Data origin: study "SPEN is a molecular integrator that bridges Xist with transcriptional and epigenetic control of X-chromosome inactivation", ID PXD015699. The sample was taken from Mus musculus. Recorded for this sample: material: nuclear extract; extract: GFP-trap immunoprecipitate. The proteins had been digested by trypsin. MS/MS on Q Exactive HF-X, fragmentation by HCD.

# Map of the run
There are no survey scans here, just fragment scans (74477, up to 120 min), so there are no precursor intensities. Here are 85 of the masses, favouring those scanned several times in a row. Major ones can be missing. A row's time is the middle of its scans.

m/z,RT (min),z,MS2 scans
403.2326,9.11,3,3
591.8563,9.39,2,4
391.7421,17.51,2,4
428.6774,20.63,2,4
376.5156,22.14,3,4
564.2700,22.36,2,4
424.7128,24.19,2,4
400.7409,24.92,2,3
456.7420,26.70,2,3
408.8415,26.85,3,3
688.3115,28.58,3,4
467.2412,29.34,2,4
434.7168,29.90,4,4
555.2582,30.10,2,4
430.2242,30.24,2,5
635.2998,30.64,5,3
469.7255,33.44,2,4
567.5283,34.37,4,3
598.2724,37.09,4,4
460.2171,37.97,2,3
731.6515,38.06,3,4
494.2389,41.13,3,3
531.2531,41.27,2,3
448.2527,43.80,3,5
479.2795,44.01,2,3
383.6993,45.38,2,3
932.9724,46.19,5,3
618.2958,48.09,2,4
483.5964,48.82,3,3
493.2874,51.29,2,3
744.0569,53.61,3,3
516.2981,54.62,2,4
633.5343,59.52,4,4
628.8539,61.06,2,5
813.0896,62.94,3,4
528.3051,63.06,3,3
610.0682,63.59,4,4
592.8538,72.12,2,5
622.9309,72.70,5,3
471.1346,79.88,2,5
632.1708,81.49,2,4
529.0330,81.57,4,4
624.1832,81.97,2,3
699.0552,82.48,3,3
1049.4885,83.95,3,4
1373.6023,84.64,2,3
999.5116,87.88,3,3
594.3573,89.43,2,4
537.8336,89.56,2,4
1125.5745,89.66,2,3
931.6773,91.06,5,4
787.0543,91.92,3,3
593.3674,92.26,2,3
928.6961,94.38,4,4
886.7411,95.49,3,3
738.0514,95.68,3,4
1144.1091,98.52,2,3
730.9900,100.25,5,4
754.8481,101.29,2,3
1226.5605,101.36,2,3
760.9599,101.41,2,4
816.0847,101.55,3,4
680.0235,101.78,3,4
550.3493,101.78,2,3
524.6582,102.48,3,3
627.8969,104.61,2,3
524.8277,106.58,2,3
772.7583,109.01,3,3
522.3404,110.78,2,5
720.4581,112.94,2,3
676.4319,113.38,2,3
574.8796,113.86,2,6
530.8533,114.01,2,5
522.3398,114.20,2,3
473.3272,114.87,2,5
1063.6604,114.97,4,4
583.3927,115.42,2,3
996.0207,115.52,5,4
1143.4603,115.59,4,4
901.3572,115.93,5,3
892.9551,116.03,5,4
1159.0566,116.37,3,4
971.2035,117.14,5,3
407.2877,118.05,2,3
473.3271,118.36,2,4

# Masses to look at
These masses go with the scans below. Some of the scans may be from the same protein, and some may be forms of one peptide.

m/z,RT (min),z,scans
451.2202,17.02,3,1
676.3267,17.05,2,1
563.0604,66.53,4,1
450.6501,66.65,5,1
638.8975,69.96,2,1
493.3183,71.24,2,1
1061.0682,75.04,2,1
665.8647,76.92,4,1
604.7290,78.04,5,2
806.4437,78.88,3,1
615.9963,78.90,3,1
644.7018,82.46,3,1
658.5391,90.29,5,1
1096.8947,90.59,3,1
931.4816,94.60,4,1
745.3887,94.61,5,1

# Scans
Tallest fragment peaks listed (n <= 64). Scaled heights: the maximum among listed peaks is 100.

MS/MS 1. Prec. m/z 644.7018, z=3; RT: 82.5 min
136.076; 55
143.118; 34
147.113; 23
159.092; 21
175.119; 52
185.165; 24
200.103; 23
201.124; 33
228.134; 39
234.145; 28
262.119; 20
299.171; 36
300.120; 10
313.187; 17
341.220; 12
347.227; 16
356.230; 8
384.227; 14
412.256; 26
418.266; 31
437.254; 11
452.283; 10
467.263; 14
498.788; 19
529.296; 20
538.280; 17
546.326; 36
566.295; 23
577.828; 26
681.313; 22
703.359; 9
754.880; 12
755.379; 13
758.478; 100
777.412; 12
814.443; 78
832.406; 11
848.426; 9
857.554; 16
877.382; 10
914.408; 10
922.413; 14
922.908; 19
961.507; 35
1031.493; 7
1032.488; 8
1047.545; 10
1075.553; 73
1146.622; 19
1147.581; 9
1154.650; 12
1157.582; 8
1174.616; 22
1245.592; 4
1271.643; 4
Call: LNRLTTDFNVIVQALSK, 99%
From: Lupus La protein homolog (Ssb, P32067)
Marked peaks:
- y1, 147.113
- y4-17^2+, 201.124
- b2, 228.134
- y2, 234.145
- internal FN, 262.119
- internal VQA, 299.171
- internal IVQ, 341.220
- y3, 347.227
- internal IVQA, 412.256
- y4, 418.266
- y5-17, 529.296
- b9^2+, 538.280
- y5, 546.326
- y7, 758.478
- b7, 814.443
- b8, 961.507
- b9, 1075.553
- a10, 1146.622
- b10, 1174.616
Probably co-isolated: AAGLATMISTMRPDIDNMDEYVR [z=4] - y1 175.119, b3 200.103, b4 313.187, b5 384.227, y4 566.295

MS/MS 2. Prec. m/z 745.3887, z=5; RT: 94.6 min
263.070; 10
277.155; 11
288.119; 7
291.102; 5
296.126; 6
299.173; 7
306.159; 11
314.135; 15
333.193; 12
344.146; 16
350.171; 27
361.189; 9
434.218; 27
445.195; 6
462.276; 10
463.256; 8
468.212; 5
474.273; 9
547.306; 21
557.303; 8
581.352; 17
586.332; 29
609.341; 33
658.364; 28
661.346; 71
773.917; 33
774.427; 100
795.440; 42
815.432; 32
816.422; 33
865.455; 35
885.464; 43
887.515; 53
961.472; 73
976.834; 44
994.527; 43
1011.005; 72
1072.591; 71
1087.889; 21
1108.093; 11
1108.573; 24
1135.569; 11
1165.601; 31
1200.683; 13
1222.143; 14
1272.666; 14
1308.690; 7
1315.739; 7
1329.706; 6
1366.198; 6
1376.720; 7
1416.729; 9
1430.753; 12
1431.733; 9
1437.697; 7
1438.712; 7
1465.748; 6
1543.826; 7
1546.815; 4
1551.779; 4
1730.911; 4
Call: SVYIKGFPTDATLDDIKEWLDDKGQILNIQMR, 99%
From: Lupus La protein homolog (Ssb, P32067)
Marked peaks:
- internal YI, 277.155
- internal TDA, 288.119
- internal PTD-18, 296.126
- internal GQI, 299.173
- y2, 306.159
- internal PTD, 314.135
- internal KGF, 333.193
- internal LDD, 344.146
- b3, 350.171
- y3, 434.218
- internal TLDD, 445.195
- b4, 463.256
- y4, 547.306
- y11^2+, 658.364
- y5, 661.346
- y6, 774.427
- b7, 795.440
- y14^2+, 865.455
- y7, 887.515
- y25^3+, 976.834
- y9, 1072.591
- y18^2+, 1108.093
- b10, 1108.573
- y19^2+, 1165.601
- y10, 1200.683
- y20^2+, 1222.143
- y21^2+, 1272.666
- y11, 1315.739
- b13-17, 1376.720
- y12, 1430.753
- y13, 1543.826

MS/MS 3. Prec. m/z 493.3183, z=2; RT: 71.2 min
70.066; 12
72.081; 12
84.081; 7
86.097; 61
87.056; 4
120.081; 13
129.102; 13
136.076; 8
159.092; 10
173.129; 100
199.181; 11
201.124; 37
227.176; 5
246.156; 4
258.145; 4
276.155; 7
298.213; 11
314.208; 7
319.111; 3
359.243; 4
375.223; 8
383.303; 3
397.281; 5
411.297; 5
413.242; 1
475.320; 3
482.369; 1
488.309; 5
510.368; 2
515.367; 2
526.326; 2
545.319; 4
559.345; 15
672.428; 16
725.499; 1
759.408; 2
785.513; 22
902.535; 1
Call: SILLALVEK, 99%
From: Myb/SANT-like DNA-binding domain-containing protein 3 (Msantd3, Q9CR78)
Marked peaks:
- V immonium, 72.081
- K-17 immonium, 84.081
- L/I immonium, 86.097
- y1-18, 129.102
- a2, 173.129
- internal IL-28, 199.181
- b2, 201.124
- internal IL, 227.176
- y2-18, 258.145
- y2, 276.155
- internal LLA, 298.213
- b3, 314.208
- y3, 375.223
- internal LALV, 397.281
- internal ILLA, 411.297
- internal ALVE, 413.242
- y4, 488.309
- y5, 559.345
- y6, 672.428
- y7, 785.513

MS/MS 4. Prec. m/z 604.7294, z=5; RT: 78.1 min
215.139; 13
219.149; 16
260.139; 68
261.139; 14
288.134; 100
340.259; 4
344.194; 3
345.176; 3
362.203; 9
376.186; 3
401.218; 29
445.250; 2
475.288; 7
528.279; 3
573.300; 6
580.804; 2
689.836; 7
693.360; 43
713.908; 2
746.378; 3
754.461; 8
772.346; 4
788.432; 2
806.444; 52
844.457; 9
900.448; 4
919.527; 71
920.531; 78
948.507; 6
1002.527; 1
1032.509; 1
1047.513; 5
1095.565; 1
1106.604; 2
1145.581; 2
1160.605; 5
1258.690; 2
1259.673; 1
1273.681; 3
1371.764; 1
Call: FVEIPGQKYKDTNLLILFKEDYFAK, 90%
From: Lupus La protein homolog (Ssb, P32067)
Marked peaks:
- a2, 219.149
- b3, 376.186
- y4, 528.279
- y9^2+, 580.804
- y6, 772.346
- y21^3+, 844.457
- y7, 900.448
- y8, 1047.513
- y9, 1160.605
- y10, 1273.681
Probably co-isolated: TWLLSMIQSK [z=2] - b2 288.134, y3 362.203, b3 401.218, y4 475.288, y6 693.360, y7 806.444, y8 919.527

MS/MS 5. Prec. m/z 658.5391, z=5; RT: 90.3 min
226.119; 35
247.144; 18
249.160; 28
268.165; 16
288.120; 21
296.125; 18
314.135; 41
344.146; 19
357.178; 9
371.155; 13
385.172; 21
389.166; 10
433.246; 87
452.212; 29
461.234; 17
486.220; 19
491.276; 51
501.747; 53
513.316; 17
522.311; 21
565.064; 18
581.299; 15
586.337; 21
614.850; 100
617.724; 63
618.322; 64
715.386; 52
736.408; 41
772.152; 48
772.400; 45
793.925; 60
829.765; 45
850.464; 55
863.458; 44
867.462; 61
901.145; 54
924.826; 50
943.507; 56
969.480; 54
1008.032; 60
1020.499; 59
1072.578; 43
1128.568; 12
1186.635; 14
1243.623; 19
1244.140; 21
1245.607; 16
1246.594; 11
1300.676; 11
Call: GFPTDATLDDIKEWLDDKGQILNIQMRR, 90%
From: Lupus La protein homolog (Ssb, P32067)
Marked peaks:
- internal TDA, 288.120
- internal PTD-18, 296.125
- internal PTD, 314.135
- internal LDD, 344.146
- internal PTDA, 385.172
- internal TDAT, 389.166
- internal PTDAT, 486.220
- y12^3+, 491.276
- y8^2+, 522.311
- y9^2+, 586.337
- y10^2+, 614.850
- y26^5+, 617.724
- y12^2+, 736.408
- y13^2+, 793.925
- y14^2+, 850.464
- y15^2+, 943.507
- y16^2+, 1008.032

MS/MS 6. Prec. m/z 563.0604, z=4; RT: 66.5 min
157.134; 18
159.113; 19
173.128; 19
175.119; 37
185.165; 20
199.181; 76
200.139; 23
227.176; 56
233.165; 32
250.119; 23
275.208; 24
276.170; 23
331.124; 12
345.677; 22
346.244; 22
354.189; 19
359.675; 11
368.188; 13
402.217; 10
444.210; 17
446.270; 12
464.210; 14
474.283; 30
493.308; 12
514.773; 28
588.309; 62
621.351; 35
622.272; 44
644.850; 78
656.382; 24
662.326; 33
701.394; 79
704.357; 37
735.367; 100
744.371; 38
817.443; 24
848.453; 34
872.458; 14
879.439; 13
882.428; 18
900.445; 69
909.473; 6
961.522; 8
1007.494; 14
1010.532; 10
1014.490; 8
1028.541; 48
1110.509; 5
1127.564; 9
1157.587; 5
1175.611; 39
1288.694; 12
Call: YKDTNLLILFKEDYFAKK, 99%
From: Lupus La protein homolog (Ssb, P32067)
Marked peaks:
- internal LL-28, 199.181
- internal AK, 200.139
- internal LL, 227.176
- y2, 275.208
- internal FK, 276.170
- internal DTN, 331.124
- y3, 346.244
- b6-17^2+, 359.675
- b6^2+, 368.188
- internal DTNL, 444.210
- y8^2+, 514.773
- y9^2+, 588.309
- y10^2+, 644.850
- y5, 656.382
- y11^2+, 701.394
- b6, 735.367
- b7, 848.453
- y7-18, 882.428
- y7, 900.445
- y8-18, 1010.532
- y8, 1028.541
- y9, 1175.611
- y10, 1288.694

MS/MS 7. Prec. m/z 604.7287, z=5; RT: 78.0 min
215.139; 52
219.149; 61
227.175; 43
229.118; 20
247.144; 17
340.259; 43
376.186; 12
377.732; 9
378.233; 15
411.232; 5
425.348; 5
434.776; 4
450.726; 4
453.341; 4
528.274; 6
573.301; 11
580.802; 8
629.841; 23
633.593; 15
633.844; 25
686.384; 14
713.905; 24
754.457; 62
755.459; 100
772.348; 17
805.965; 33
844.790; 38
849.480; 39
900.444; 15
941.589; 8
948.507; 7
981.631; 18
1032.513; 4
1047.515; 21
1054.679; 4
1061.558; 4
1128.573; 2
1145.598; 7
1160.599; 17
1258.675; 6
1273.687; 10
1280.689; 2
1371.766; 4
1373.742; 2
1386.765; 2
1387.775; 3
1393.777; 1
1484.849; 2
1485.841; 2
The same precursor as scan 4 and at about the same time. Recurring here: scan 4's b3, y6, y7, y8, y9, y9^2+ and y10.
Call: FVEIPGQKYKDTNLLILFKEDYFAK, 90%
From: Lupus La protein homolog (Ssb, P32067)
Marked peaks:
- a2, 219.149
- b2, 247.144
- internal LLI, 340.259
- b3, 376.186
- internal PGQK, 411.232
- y7^2+, 450.726
- internal LLIL, 453.341
- y9^2+, 580.802
- y6, 772.348
- y7, 900.444
- y8, 1047.515
- y9, 1160.599
- y10, 1273.687
- y11, 1386.765
- y11 isotope, 1387.775

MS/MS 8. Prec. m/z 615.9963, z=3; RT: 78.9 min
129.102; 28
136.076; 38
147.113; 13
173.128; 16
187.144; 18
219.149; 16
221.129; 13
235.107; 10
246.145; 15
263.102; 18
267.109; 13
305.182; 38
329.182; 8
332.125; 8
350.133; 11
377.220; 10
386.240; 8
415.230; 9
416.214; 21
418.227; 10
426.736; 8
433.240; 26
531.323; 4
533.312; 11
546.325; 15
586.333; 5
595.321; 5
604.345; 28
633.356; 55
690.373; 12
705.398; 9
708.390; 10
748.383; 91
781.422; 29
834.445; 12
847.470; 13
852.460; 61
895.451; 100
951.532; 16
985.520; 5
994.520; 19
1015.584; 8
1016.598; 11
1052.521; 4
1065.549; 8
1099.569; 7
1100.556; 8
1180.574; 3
Call: TFKGSIFAVFDSIQSAK, 99%
From: Lupus La protein homolog (Ssb, P32067)
Marked peaks:
- y1-18, 129.102
- y1, 147.113
- a2, 221.129
- internal FD-28, 235.107
- internal FD, 263.102
- y3, 305.182
- internal SIQ, 329.182
- internal FDS-18, 332.125
- internal FDS, 350.133
- b3, 377.220
- internal KGSI, 386.240
- y4-18, 415.230
- y4-17, 416.214
- b8^2+, 426.736
- y4, 433.240
- y5, 546.325
- y6, 633.356
- y7, 748.383
- b7, 781.422
- b8-18, 834.445
- b8, 852.460
- y8, 895.451
- b9, 951.532
- y9, 994.520
- y10, 1065.549

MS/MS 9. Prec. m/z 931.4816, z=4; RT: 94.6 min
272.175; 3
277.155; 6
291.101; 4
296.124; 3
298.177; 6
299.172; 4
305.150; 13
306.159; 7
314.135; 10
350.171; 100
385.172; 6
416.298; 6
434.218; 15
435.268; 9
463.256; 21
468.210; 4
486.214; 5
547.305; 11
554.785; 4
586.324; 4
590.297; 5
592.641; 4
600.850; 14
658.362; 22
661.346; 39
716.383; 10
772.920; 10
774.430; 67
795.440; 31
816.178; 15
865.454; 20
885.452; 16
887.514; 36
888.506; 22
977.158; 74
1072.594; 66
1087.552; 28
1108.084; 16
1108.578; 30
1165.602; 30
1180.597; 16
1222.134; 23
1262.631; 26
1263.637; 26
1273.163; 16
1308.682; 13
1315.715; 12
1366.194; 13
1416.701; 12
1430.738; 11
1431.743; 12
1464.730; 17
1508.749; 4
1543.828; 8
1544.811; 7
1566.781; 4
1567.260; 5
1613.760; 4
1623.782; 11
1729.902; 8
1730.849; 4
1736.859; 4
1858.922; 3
The same neutral mass as scan 2, at another charge and at about the same time. Shared peaks include scan 2's y11, y11^2+, y12, y13, y14^2+, y18^2+, y19^2+ and y20^2+.
Call: SVYIKGFPTDATLDDIKEWLDDKGQILNIQMR, 99%
From: Lupus La protein homolog (Ssb, P32067)
Marked peaks:
- internal YI, 277.155
- internal PTD-18, 296.124
- internal GQI, 299.172
- y2, 306.159
- internal PTD, 314.135
- b3, 350.171
- internal PTDA, 385.172
- y3, 434.218
- b4, 463.256
- y4, 547.305
- b10^2+, 554.785
- b11^2+, 590.297
- y10^2+, 600.850
- y11^2+, 658.362
- y5, 661.346
- y6, 774.430
- b7, 795.440
- y14^2+, 865.454
- y7, 887.514
- y9, 1072.594
- y28^3+, 1087.552
- y18^2+, 1108.084
- b10, 1108.578
- y19^2+, 1165.602
- y20^2+, 1222.134
- b12-18, 1262.631
- b12-17, 1263.637
- y11, 1315.715
- y12, 1430.738
- y12 isotope, 1431.743
- y25^2+, 1464.730
- b14, 1508.749
- y13, 1543.828
- y27^2+, 1566.781
- b15, 1623.782
- y14, 1729.902
- b16, 1736.859
- y15, 1858.922

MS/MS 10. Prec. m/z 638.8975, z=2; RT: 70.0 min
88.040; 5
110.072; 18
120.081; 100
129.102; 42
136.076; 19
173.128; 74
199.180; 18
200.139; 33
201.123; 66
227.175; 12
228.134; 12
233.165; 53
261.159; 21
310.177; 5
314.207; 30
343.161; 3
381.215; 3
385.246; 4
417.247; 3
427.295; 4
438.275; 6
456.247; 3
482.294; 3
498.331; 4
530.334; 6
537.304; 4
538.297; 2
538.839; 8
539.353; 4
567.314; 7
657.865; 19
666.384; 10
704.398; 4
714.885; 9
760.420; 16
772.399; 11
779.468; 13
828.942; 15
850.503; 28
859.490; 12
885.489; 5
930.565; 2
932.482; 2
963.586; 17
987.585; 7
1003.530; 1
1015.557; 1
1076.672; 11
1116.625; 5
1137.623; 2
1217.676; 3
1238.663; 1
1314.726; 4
Against scan 3, this peptide measures about 291.16 Da heavier. Shared peaks include scan 3's b2 and b3. Shifted by that mass: that scan's y2 to 567.314 (y4 here), y3 to 666.384 (y5 here), y4 to 779.468 (y6 here), y5 to 850.503 (y7 here), y6 to 963.586 (y8 here).
Call: SILLALVEKYK, 99%
From: Myb/SANT-like DNA-binding domain-containing protein 3 (Msantd3, Q9CR78)
Marked peaks:
- y1-18, 129.102
- Y immonium, 136.076
- a2, 173.128
- internal IL-28, 199.180
- b2, 201.123
- internal IL, 227.175
- y2, 310.177
- b3, 314.207
- y7-17^2+, 417.247
- b4, 427.295
- y3, 438.275
- y8^2+, 482.294
- b5, 498.331
- y9-17^2+, 530.334
- y9^2+, 538.839
- y4, 567.314
- y5, 666.384
- y6, 779.468
- y7, 850.503
- y8, 963.586
- y9, 1076.672
Probably co-isolated: FLIDNPTEKVTEIELR [z=3] - b2 261.159, y6 760.420, y7 859.490, y8 987.585, y9 1116.625, y10 1217.676, y11 1314.726

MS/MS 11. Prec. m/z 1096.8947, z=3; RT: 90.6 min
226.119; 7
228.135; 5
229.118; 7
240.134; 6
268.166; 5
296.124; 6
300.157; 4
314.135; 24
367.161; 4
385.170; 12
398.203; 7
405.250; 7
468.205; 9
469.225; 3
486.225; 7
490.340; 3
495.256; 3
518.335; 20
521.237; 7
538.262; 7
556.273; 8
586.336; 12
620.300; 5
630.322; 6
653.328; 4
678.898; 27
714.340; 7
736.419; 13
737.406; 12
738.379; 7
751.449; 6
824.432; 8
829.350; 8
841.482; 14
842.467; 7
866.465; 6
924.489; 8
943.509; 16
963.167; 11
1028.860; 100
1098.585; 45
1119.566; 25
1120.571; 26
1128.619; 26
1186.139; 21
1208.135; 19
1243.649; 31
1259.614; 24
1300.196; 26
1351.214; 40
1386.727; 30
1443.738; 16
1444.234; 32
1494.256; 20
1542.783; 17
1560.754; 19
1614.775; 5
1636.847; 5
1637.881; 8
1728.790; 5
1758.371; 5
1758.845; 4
The same neutral mass as scan 5, at another charge and at about the same time. The peaks in common include that scan's y9^2+, y12^2+ and y15^2+.
Call: GFPTDATLDDIKEWLDDKGQILNIQMRR, 90%
From: Lupus La protein homolog (Ssb, P32067)
Marked peaks:
- internal PTD-18, 296.124
- internal PTD, 314.135
- internal PTDA, 385.170
- y9^2+, 586.336
- y11^2+, 678.898
- y12^2+, 736.419
- y15^2+, 943.509
- y26^3+, 1028.860
- y18^2+, 1128.619
- y19^2+, 1186.139
- y20^2+, 1243.649
- y21^2+, 1300.196
- y24^2+, 1443.738
- y24^2+ isotope, 1444.234
- y25^2+, 1494.256
- y26^2+, 1542.783

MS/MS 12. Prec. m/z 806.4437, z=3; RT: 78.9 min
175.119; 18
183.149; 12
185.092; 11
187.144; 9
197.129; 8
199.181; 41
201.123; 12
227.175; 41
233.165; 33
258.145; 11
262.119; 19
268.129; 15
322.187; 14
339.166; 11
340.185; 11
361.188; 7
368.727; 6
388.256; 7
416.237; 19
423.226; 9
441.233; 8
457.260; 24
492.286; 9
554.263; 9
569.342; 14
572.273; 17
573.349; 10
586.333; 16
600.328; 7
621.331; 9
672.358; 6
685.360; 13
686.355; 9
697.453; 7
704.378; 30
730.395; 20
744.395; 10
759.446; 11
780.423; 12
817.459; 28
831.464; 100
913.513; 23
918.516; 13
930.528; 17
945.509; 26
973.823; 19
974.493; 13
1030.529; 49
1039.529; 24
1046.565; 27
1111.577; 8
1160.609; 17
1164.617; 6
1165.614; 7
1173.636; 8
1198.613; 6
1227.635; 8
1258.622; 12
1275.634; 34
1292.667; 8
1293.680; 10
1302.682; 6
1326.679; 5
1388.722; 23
Call: FLKEQIKLDEGWVPLETMIK, 90%
From: Lupus La protein homolog (Ssb, P32067)
Marked peaks:
- a2, 233.165
- internal PLE, 340.185
- y7^2+, 416.237
- internal PLET, 441.233
- y8-17^2+, 457.260
- y4, 492.286
- internal PLETM, 572.273
- y5, 621.331
- internal PLETMI, 685.360
- b12^2+, 744.395
- b6, 759.446
- y7, 831.464
- y8-17, 913.513
- y8, 930.528
- y10, 1173.636
- y11, 1302.682

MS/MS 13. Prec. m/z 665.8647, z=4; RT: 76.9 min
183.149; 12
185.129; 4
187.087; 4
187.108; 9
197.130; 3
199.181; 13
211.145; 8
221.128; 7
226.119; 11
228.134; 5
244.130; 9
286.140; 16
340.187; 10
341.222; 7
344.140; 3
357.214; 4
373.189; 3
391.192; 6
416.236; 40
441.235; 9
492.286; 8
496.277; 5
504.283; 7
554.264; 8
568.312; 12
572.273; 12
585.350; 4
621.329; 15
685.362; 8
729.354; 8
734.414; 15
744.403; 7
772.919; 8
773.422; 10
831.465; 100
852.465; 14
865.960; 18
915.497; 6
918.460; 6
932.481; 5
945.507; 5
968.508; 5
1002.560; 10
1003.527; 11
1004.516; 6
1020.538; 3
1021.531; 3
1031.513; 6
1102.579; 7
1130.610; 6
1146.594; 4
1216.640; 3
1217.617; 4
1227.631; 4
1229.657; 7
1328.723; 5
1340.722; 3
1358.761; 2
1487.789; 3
Relative to scan 12, this peptide measures about 243.12 Da heavier. Recurring here: scan 12's y4, y5, y7 and y7^2+. Moved by the same mass, divided by the ion's charge: that scan's b6 to 1002.560 (b8 here), b12^2+ to 865.960 (b14^2+ here).
Call: DKFLKEQIKLDEGWVPLETMIK, 99%
From: Lupus La protein homolog (Ssb, P32067)
Marked peaks:
- internal PL-28, 183.149
- internal VP, 197.130
- internal PL, 211.145
- b2-18, 226.119
- b2, 244.130
- internal PLE, 340.187
- internal KLD, 357.214
- b3-18, 373.189
- b3, 391.192
- y7^2+, 416.236
- internal PLET, 441.235
- y4, 492.286
- b4, 504.283
- internal PLETM, 572.273
- y5, 621.329
- internal PLETMI, 685.362
- y6, 734.414
- b12^2+, 744.403
- b13^2+, 772.919
- b13^2+ isotope, 773.422
- y7, 831.465
- b14^2+, 865.960
- b15^2+, 915.497
- b8, 1002.560
- b11, 1358.761

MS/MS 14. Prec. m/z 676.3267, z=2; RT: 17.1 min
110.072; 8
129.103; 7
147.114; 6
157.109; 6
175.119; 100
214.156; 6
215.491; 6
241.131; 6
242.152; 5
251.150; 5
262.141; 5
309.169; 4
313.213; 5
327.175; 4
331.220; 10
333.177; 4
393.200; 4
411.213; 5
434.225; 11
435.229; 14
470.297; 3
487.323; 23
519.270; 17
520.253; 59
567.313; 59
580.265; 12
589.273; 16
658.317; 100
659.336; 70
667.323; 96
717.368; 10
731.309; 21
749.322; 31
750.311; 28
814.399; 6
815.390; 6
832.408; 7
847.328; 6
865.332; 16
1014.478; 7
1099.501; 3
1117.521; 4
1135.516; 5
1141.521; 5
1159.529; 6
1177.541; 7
Call: TRFDDDDRRR, 99%
From: Lupus La protein homolog (Ssb, P32067)
Marked peaks:
- y1-18, 157.109
- y1, 175.119
- b2-17, 241.131
- y2-18, 313.213
- y2, 331.220
- y3-17, 470.297
- y3, 487.323
- b4, 520.253
- b9-18^2+, 580.265
- b9^2+, 589.273
- parent-18^2+, 667.323
- y5, 717.368
- b6, 750.311
- y6-18, 814.399
- y6-17, 815.390
- y6, 832.408
- b7-18, 847.328
- b7, 865.332
- b9-18, 1159.529
- b9, 1177.541

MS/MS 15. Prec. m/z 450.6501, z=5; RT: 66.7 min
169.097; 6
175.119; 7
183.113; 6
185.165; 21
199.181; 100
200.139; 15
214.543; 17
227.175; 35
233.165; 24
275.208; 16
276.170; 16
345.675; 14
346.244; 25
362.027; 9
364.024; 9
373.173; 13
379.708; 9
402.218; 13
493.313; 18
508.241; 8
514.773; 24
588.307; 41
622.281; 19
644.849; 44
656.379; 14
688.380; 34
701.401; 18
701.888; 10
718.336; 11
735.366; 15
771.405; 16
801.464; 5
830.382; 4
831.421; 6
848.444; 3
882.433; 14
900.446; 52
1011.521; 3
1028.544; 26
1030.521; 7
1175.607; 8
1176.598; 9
The same neutral mass as scan 6, in a different charge state and at about the same time. Recurring here: that scan's y3, y5, y7, y8, y8^2+, y9, y9^2+ and y10^2+.
Call: YKDTNLLILFKEDYFAKK, 99%
From: Lupus La protein homolog (Ssb, P32067)
Marked peaks:
- internal LL-28, 199.181
- internal AK, 200.139
- internal LL, 227.175
- y2, 275.208
- internal FK, 276.170
- y3, 346.244
- internal KED, 373.173
- y4, 493.313
- b4, 508.241
- y8^2+, 514.773
- y9^2+, 588.307
- b5, 622.281
- y10^2+, 644.849
- y5, 656.379
- b6-17, 718.336
- b6, 735.366
- y6, 771.405
- b7-17, 831.421
- b7, 848.444
- y7-18, 882.433
- y7, 900.446
- y8-17, 1011.521
- y8, 1028.544
- y9, 1175.607

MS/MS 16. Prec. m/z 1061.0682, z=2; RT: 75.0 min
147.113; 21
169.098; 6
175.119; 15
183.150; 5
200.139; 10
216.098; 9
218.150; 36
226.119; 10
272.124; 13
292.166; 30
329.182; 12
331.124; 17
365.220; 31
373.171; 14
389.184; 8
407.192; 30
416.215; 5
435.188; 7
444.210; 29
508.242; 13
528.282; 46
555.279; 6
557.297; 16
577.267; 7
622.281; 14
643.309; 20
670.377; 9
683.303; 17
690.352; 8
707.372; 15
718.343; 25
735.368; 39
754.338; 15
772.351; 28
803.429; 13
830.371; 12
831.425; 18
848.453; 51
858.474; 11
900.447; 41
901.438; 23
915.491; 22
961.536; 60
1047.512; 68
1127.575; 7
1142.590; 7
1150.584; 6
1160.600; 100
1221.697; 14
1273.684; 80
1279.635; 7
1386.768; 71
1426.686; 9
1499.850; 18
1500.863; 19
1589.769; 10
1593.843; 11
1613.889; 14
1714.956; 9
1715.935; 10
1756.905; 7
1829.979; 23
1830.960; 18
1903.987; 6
Relative to scan 6, the neutral mass is about 128.09 Da lighter. The peaks in common include that scan's b6 and b7. Moved by the same mass: scan 6's y2 to 147.113 (y1 here), y3 to 218.150 (y2 here), y5 to 528.282 (y4 here), y7 to 772.351 (y6 here), y8 to 900.447 (y7 here).
Call: YKDTNLLILFKEDYFAK, 99%
From: Lupus La protein homolog (Ssb, P32067)
Marked peaks:
- y1, 147.113
- y2-18, 200.139
- internal TN, 216.098
- y2, 218.150
- b2, 292.166
- internal TNL, 329.182
- internal DTN, 331.124
- y3, 365.220
- internal KED, 373.171
- b3-18, 389.184
- b3, 407.192
- internal DTNL, 444.210
- b4, 508.242
- y4, 528.282
- b5, 622.281
- y5, 643.309
- a6, 707.372
- b6-17, 718.343
- b6, 735.368
- y6-18, 754.338
- y6, 772.351
- b7-17, 831.425
- b7, 848.453
- y7, 900.447
- y15^2+, 915.491
- b8, 961.536
- y8, 1047.512
- y9-18, 1142.590
- y9, 1160.600
- b10, 1221.697
- y10, 1273.684
- y11, 1386.768
- y12, 1499.850
- y12 isotope, 1500.863
- b13, 1593.843
- y13, 1613.889
- y14, 1714.956
- b14, 1756.905
- y15, 1829.979
- b15, 1903.987

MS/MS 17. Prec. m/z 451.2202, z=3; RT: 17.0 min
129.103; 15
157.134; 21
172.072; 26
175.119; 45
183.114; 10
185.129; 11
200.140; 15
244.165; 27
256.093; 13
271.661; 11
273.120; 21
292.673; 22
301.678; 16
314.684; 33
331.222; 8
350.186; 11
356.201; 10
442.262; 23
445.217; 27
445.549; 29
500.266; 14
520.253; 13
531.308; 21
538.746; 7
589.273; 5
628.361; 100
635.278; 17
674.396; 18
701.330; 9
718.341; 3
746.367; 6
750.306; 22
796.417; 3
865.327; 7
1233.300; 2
Same neutral mass as scan 14, in a different charge state and at about the same time. Recurring here: that scan's b4, b6, b7, b9^2+, y1 and y2.
Call: TRFDDDDRRR, 99%
From: Lupus La protein homolog (Ssb, P32067)
Marked peaks:
- y1, 175.119
- y3^2+, 244.165
- y4-18^2+, 292.673
- y4^2+, 301.678
- y2, 331.222
- y5-18^2+, 350.186
- parent-18^3+, 445.217
- parent-17^3+, 445.549
- b4, 520.253
- y8-18^2+, 538.746
- b9^2+, 589.273
- b5, 635.278
- b6, 750.306
- b7, 865.327

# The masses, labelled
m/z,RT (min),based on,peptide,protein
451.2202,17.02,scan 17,TRFDDDDRRR,Ssb
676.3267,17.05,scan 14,TRFDDDDRRR,Ssb
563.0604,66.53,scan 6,YKDTNLLILFKEDYFAKK,Ssb
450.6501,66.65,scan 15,YKDTNLLILFKEDYFAKK,Ssb
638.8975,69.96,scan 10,SILLALVEKYK,Msantd3
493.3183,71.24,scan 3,SILLALVEK,Msantd3
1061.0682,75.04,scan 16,YKDTNLLILFKEDYFAK,Ssb
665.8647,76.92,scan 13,DKFLKEQIKLDEGWVPLETMIK,Ssb
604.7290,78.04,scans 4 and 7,FVEIPGQKYKDTNLLILFKEDYFAK,Ssb
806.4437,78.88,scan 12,FLKEQIKLDEGWVPLETMIK,Ssb
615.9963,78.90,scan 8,TFKGSIFAVFDSIQSAK,Ssb
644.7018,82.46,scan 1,LNRLTTDFNVIVQALSK,Ssb
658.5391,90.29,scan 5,GFPTDATLDDIKEWLDDKGQILNIQMRR,Ssb
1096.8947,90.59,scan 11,GFPTDATLDDIKEWLDDKGQILNIQMRR,Ssb
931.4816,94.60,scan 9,SVYIKGFPTDATLDDIKEWLDDKGQILNIQMR,Ssb
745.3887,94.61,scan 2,SVYIKGFPTDATLDDIKEWLDDKGQILNIQMR,Ssb

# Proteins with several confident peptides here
- Scans 1, 2, 4, 5, 6, 7, 8, 9, 11, 12, 13, 14, 15, 16 and 17: 10 peptides of Lupus La protein homolog (Ssb, P32067). These scans cover residues 33-54, 58-74, 112-144, 149-165, 167-192 and 377-386 of its 415 residues.
- Scans 3 and 10: 2 peptides of Myb/SANT-like DNA-binding domain-containing protein 3 (Msantd3, Q9CR78). These scans cover residues 19-29 of its 275 residues.